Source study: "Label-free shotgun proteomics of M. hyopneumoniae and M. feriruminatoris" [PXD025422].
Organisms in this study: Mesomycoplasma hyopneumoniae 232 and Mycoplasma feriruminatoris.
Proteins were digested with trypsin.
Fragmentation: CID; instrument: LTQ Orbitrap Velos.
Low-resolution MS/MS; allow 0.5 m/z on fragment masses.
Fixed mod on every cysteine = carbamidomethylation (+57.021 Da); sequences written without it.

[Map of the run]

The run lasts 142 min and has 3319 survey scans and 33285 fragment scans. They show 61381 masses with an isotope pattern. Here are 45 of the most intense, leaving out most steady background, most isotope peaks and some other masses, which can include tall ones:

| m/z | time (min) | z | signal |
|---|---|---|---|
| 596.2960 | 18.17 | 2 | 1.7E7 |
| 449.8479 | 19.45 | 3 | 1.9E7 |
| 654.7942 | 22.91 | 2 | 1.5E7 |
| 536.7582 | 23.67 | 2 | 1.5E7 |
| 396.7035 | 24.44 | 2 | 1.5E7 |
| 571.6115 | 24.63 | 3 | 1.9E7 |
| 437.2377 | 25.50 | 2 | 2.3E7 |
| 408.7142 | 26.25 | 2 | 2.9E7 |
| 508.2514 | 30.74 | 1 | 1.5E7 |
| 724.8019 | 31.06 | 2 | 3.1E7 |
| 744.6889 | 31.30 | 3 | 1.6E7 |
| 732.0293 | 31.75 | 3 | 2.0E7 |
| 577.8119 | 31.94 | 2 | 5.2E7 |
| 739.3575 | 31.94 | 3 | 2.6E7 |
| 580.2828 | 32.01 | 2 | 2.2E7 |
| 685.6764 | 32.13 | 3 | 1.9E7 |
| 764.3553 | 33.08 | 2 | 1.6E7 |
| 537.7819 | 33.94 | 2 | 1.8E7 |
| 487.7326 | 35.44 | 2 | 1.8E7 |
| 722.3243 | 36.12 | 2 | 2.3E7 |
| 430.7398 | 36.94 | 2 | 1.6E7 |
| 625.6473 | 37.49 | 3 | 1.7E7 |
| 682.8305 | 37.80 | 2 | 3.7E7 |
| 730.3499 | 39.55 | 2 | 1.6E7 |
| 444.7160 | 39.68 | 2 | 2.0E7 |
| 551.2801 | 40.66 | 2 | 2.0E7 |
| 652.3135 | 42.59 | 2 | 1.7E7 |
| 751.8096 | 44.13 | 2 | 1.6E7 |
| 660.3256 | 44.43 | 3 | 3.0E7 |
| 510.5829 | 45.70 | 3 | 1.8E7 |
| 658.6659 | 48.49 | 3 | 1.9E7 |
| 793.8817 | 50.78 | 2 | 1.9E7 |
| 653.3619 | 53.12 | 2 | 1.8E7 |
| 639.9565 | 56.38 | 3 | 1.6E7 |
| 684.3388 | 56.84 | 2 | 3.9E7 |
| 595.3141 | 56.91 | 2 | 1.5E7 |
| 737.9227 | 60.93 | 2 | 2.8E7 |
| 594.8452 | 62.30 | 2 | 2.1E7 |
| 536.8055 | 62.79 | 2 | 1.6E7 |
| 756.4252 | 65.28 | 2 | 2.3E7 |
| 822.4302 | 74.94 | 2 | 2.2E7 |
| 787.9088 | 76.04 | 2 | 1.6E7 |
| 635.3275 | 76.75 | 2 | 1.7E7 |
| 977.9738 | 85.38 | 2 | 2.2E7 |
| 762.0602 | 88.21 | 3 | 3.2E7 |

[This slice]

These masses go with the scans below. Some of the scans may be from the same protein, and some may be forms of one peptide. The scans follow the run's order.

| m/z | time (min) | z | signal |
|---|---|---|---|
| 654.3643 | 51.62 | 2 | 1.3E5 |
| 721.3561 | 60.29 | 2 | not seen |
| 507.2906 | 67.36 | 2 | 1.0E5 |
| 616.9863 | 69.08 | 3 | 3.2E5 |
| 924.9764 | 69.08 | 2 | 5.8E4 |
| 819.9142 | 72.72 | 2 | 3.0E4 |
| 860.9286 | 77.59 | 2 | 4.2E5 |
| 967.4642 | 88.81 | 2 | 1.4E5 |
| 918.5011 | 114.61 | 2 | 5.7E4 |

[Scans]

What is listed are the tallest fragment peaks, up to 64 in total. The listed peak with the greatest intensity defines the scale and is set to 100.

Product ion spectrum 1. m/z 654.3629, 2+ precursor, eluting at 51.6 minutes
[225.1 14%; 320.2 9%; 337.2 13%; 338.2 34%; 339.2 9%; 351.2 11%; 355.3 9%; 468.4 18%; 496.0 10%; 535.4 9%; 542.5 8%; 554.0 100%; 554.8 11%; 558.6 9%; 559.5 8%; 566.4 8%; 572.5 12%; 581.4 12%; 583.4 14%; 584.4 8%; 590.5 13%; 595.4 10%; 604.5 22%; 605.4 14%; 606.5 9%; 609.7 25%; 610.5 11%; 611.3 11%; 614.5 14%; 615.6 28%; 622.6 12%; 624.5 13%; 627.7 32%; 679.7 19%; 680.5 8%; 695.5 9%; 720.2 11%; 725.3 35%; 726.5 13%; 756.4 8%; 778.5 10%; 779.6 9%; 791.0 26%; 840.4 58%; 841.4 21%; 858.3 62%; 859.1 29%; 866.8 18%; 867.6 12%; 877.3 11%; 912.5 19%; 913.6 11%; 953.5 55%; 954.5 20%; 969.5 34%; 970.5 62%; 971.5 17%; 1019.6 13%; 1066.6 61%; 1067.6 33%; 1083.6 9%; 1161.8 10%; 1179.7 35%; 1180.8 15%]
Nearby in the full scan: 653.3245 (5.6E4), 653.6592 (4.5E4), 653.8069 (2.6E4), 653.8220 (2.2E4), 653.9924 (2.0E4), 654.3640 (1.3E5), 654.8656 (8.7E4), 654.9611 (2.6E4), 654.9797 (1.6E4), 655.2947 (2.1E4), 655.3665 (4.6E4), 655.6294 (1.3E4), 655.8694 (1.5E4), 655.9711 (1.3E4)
Peak annotations:
624.5,y6
725.3,y7 +T
840.4,y8 +D
953.5,y9 +I
1066.6,y10 +I
1179.7,y11 +L
590.5,y11 2+
355.3,b3 +KLI
468.4,b4 +I
583.4,b5 +D
1019.6,b9
225.1,b2-NH3
337.2,b3-H2O
338.2,b3-NH3
566.4,b5-NH3
581.4,b11 2+ or y11-H2O 2+
726.5,y7 isotope
841.4,y8 isotope
954.5,y9 isotope
1067.6,y10 isotope
1180.8,y11 isotope
Call: KLIIDTYGDAAK
How sure: 0.99
Protein: Methionine adenosyltransferase (metK, Q600K5, Mesomycoplasma hyopneumoniae)

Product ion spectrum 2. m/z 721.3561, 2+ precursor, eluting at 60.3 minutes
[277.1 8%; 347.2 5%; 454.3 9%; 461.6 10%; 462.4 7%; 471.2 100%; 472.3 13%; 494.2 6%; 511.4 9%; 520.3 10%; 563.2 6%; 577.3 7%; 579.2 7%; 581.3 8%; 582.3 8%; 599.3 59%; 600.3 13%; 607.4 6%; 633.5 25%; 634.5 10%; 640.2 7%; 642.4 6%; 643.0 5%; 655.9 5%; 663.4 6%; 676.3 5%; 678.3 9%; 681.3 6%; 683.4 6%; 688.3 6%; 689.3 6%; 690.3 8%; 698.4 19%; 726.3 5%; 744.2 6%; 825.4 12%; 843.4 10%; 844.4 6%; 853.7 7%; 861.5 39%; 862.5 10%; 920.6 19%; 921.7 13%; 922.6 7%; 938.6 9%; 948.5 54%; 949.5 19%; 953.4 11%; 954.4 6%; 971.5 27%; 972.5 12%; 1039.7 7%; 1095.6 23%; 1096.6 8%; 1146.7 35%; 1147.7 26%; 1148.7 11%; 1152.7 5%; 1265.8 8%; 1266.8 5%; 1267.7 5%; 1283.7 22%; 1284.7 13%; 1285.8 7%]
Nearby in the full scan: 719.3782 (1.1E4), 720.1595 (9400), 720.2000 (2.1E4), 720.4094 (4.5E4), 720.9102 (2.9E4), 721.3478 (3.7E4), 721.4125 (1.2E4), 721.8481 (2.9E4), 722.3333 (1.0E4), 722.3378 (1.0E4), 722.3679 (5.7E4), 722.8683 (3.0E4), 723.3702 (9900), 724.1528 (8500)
Peak annotations:
471.2,y4
599.3,y5 +Q
698.4,y6 +V
861.5,y7 +Y
948.5,y8 +S
1095.6,y9 +F
655.9,y12 2+ +SGA
347.2,b4
494.2,b5 +F
744.2,b7 +SY
843.4,b8 +V
971.5,b9 +Q
1267.7,b12 +PQA
454.3,y4-NH3
582.3,y5-NH3
563.2,b6-H2O
726.3,b7-H2O
825.4,b8-H2O
953.4,b9-H2O
581.3,b6 or y5-H2O
472.3,y4 isotope
600.3,y5 isotope
862.5,y7 isotope
949.5,y8 isotope
972.5,b9 isotope
1096.6,y9 isotope
Call: MSGAFSYVQPQAR
How sure: 0.90
Protein: Amino acid permease (potE, Q601A2, Mesomycoplasma hyopneumoniae)

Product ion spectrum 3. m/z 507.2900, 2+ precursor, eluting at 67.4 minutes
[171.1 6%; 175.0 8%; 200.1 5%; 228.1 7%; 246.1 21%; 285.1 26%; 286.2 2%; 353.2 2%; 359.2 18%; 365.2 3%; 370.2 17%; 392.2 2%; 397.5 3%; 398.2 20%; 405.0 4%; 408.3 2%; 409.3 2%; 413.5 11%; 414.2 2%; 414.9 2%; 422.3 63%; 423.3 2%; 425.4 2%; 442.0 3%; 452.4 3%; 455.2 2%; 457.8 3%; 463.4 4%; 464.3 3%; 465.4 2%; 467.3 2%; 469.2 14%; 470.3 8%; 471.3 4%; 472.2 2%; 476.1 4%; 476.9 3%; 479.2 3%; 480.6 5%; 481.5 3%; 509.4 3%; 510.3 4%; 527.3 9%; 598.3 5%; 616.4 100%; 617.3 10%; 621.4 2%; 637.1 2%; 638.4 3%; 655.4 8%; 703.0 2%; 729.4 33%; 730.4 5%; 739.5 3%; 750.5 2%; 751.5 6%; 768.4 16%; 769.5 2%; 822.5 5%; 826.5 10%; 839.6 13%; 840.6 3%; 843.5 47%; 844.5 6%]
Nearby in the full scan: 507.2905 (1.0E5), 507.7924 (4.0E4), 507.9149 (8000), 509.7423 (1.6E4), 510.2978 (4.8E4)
Peak annotations:
175.0,y1 +R
246.1,y2 +A
359.2,y3 +L
616.4,y5 +EQ
729.4,y6 +L
365.2,y6 2+
843.5,y7 +N
422.3,y7 2+
171.1,b2 +GI
285.1,b3 +N
398.2,b4 +L
527.3,b5 +E
655.4,b6 +Q
768.4,b7 +L
839.6,b8 +A
598.3,y5-H2O
826.5,y7-NH3
509.4,b5-H2O
510.3,b5-NH3
638.4,b6-NH3
750.5,b7-H2O
751.5,b7-NH3
822.5,b8-NH3
370.2,a4
617.3,y5 isotope
730.4,y6 isotope
769.5,b7 isotope
840.6,b8 isotope
844.5,y7 isotope
Call: GINLEQLAR
How sure: 0.99
Protein: DUF4231 domain-containing protein (mhp086, Q601W5, Mesomycoplasma hyopneumoniae)

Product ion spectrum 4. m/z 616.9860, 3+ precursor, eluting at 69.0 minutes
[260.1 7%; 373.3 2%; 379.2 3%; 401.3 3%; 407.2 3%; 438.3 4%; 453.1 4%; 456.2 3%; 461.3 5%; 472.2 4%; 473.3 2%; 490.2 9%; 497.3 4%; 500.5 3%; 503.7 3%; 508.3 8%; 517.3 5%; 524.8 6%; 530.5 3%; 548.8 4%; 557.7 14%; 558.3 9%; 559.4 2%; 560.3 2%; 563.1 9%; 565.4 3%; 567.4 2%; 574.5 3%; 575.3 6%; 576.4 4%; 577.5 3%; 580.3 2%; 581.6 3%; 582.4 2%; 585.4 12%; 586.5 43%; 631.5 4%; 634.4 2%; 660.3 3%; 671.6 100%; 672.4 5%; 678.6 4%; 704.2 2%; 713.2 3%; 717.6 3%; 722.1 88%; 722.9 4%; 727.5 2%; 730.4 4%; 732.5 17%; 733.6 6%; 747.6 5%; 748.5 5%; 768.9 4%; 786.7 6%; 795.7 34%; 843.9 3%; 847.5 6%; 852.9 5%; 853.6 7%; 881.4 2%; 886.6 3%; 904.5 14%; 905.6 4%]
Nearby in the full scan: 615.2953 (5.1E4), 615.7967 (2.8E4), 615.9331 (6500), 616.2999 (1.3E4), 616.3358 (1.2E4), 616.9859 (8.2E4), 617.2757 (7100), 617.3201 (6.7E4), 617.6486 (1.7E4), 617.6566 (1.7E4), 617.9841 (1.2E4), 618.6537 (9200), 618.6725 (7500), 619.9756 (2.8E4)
Peak annotations:
461.3,y4
574.5,y5 +L
732.5,y7 +TG
847.5,y8 +D
904.5,y9 +G
557.7,y11 2+ +PI
586.5,y12 2+ +G
671.6,y14 2+ +IG
722.1,y15 2+ +T
795.7,y16 2+ +F
260.1,b3 +SGD
407.2,b4 +F
508.3,b5 +T
563.1,y17-H2O 3+
490.2,b5-H2O
660.3,b7-H2O
733.6,y7 isotope
905.6,y9 isotope
Call: SGDFTIGGPIGDTGLTGRK
How sure: 0.99
Protein: Methionine adenosyltransferase (metK, Q600K5, Mesomycoplasma hyopneumoniae)

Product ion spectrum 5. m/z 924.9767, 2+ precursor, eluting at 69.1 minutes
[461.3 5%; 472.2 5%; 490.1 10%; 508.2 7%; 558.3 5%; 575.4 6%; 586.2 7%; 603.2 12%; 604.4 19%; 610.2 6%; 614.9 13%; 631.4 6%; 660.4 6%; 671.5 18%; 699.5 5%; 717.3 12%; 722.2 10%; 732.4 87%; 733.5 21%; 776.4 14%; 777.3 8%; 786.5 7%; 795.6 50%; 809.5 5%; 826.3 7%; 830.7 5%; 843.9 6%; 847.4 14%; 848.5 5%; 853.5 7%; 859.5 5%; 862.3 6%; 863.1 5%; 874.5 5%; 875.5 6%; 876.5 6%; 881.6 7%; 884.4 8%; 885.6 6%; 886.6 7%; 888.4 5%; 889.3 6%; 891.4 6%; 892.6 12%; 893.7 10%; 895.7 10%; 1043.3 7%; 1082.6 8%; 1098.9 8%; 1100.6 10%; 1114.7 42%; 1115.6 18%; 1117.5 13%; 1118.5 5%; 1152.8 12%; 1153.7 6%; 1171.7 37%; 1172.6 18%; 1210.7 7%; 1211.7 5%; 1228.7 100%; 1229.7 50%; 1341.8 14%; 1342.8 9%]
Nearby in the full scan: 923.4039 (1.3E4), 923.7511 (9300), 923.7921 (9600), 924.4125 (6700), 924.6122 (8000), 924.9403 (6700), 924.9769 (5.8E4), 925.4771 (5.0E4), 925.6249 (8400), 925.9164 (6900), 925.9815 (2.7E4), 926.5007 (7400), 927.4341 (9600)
Same neutral mass as scan 4, in a different charge state and at about the same time. The peaks in common include that scan's b5, y4, y7, y8, y14 2+, y15 2+ and y16 2+.
Peak annotations:
461.3,y4
631.4,y6 +GL
732.4,y7 +T
847.4,y8 +D
1114.7,y11 +PIG
1171.7,y12 +G
1228.7,y13 +G
614.9,y13 2+
1341.8,y14 +I
671.5,y14 2+
722.2,y15 2+ +T
795.6,y16 2+ +F
881.6,y18 2+ +GD
508.2,b5
1117.5,b12
1210.7,y13-H2O
490.1,b5-H2O
603.2,b6-H2O
660.4,b7-H2O
717.3,b8-H2O
733.5,y7 isotope
848.5,y8 isotope
1115.6,y11 isotope
1118.5,b12 isotope
1172.6,y12 isotope
1229.7,y13 isotope
1342.8,y14 isotope
Call: SGDFTIGGPIGDTGLTGRK
How sure: 0.99
Protein: Methionine adenosyltransferase (metK, Q600K5, Mesomycoplasma hyopneumoniae)

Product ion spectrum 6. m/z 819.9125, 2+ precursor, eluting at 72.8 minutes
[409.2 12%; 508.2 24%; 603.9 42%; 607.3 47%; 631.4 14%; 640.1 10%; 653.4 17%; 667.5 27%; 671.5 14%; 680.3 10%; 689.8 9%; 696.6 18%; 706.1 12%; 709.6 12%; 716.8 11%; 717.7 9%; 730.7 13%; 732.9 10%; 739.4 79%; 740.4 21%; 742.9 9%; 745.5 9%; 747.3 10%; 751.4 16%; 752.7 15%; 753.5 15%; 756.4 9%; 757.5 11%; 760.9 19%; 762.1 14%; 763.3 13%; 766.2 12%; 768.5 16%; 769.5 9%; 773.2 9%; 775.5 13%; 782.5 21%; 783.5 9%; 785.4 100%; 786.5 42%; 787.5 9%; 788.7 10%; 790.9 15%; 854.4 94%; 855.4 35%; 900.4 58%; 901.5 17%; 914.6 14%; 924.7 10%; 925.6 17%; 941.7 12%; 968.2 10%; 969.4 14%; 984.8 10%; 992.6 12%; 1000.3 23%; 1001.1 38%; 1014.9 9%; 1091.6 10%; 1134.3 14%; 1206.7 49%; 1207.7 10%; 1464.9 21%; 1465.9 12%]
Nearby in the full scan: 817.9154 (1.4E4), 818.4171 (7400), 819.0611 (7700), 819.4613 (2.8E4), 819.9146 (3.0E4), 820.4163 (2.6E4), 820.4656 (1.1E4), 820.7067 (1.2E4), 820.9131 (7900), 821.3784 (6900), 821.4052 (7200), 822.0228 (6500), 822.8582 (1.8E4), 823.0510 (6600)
Peak annotations: no assignments
Call: not identified

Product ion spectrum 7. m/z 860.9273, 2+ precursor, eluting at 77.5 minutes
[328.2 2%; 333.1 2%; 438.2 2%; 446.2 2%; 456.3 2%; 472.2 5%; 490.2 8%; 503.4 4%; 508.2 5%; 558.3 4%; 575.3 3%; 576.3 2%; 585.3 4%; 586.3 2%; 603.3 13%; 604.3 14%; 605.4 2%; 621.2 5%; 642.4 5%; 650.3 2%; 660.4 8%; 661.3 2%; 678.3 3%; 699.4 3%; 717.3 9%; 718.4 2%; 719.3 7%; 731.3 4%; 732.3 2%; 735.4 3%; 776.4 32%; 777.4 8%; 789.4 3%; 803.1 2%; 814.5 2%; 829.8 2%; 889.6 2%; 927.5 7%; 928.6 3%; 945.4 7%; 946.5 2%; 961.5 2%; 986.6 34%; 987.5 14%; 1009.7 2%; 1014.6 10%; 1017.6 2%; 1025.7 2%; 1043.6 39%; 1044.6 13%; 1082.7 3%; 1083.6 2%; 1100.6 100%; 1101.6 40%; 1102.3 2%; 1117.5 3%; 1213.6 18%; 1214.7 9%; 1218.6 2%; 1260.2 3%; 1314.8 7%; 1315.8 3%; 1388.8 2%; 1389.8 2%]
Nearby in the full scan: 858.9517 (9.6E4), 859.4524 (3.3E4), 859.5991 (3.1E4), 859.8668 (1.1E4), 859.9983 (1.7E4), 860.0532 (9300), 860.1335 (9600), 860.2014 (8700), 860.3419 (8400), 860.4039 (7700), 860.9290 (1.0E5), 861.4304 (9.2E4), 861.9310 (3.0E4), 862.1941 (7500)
Relative to scan 4, the neutral mass is about 128.10 Da lighter. The peaks in common include that scan's b5. Shifted by that mass: that scan's y4 to 333.1 (y3 here), y5 to 446.2 (y4 here), y7 to 604.3 (y6 here), y8 to 719.3 (y7 here), y9 to 776.4 (y8 here).
Peak annotations:
333.1,y3 +TGR
446.2,y4 +L
503.4,y5 +G
604.3,y6 +T
719.3,y7 +D
776.4,y8 +G
889.6,y9 +I
986.6,y10 +P
1043.6,y11 +G
1100.6,y12 +G
1213.6,y13 +I
1314.8,y14 +T
508.2,b5
621.2,b6 +I
678.3,b7 +G
735.4,b8 +G
945.4,b10 +PI
1117.5,b12 +GD
1218.6,b13 +T
1388.8,b15 +GL
490.2,b5-H2O
603.3,b6-H2O
660.4,b7-H2O
717.3,b8-H2O
927.5,b10-H2O
605.4,y6 isotope
718.4,b8-H2O isotope
777.4,y8 isotope
928.6,b10-H2O isotope
946.5,b10 isotope
987.5,y10 isotope
1044.6,y11 isotope
1101.6,y12 isotope
1214.7,y13 isotope
1315.8,y14 isotope
1389.8,b15 isotope
Call: SGDFTIGGPIGDTGLTGR
How sure: 0.99
Protein: Methionine adenosyltransferase (metK, Q600K5, Mesomycoplasma hyopneumoniae)

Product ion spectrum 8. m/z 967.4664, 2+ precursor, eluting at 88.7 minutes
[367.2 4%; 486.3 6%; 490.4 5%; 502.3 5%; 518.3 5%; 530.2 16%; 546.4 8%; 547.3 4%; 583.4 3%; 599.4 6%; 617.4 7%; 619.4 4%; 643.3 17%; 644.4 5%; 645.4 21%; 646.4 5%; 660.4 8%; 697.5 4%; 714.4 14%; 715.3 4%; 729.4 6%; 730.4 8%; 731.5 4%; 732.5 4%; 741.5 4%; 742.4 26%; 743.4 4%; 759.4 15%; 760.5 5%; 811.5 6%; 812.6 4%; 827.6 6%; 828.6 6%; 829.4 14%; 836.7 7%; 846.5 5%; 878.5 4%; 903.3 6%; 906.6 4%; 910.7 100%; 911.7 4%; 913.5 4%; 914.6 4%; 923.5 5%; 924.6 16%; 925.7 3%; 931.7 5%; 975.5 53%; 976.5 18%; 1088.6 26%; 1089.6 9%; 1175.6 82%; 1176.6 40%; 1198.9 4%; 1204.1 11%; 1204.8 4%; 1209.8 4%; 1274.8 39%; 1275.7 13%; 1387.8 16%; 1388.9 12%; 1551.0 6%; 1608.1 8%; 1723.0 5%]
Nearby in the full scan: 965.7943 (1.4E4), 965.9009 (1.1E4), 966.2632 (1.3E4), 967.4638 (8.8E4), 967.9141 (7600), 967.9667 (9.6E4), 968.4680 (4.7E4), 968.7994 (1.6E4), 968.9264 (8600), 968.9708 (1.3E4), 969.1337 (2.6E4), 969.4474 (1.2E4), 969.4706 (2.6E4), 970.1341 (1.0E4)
Peak annotations: no assignments
Call: not identified

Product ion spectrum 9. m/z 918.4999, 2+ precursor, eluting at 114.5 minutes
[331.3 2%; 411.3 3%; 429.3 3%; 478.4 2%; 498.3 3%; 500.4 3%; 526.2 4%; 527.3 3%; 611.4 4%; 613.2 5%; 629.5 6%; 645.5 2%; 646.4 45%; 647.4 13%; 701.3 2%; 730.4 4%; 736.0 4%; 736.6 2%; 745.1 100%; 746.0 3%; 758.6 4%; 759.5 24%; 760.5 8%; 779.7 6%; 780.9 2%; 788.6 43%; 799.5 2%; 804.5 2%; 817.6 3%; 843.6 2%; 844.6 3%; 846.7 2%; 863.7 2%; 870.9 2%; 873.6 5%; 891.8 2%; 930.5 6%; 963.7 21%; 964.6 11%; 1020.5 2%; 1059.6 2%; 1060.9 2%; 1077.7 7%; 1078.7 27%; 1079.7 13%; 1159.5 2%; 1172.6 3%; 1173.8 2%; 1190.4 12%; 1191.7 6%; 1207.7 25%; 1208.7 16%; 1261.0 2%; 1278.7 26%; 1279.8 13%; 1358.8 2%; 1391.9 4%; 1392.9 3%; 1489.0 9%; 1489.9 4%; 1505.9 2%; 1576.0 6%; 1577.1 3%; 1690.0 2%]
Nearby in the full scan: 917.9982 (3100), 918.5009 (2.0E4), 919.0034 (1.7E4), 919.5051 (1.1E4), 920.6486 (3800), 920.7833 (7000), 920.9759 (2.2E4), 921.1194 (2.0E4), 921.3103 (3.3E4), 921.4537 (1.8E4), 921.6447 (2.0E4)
Peak annotations:
331.3,y3 +LAK
478.4,y4 +F
646.4,y6 +PA
759.5,y7 +L
963.7,y9 +GF
1078.7,y10 +D
1207.7,y11 +E
1278.7,y12 +A
1391.9,y13 +L
1489.0,y14 +P
745.1,y14 2+
1576.0,y15 +S
788.6,y15 2+
758.6,b7
873.6,b8 +D
930.5,b9 +G
1077.7,b10 +F
1358.8,b13 +LPA
1505.9,b14 +F
1690.0,b16 +LA
736.0,y14-H2O 2+
611.4,b6-H2O
1059.6,b10-H2O
1172.6,b11-H2O
647.4,y6 isotope
760.5,y7 isotope
964.6,y9 isotope
1079.7,y10 isotope
1173.8,b11-H2O isotope
1208.7,y11 isotope
1279.8,y12 isotope
1392.9,y13 isotope
1489.9,y14 isotope
1577.1,y15 isotope
Call: FISPLAEDGFLPAFLAK
How sure: 0.99
Protein: Amino acid permease (potE, Q601A2, Mesomycoplasma hyopneumoniae)

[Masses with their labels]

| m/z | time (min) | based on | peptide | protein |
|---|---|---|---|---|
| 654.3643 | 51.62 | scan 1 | KLIIDTYGDAAK | metK |
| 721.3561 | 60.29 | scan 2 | MSGAFSYVQPQAR | potE |
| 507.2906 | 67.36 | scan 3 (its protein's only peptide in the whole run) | GINLEQLAR | mhp086 (rests on one peptide) |
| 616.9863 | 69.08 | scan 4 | SGDFTIGGPIGDTGLTGRK | metK |
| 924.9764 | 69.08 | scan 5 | SGDFTIGGPIGDTGLTGRK | metK |
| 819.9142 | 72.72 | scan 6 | unlabelled | - |
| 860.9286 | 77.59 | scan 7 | SGDFTIGGPIGDTGLTGR | metK |
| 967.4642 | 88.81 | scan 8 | unlabelled | - |
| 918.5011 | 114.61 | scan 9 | FISPLAEDGFLPAFLAK | potE |

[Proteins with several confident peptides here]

- Scans 1, 4, 5 and 7: 3 peptides of Methionine adenosyltransferase (metK, Q600K5, Mesomycoplasma hyopneumoniae). These scans cover residues 221-250 of its 378 residues.
- Scans 2 and 9: 2 peptides of Amino acid permease (potE, Q601A2, Mesomycoplasma hyopneumoniae). These scans cover residues 282-311 of its 449 residues.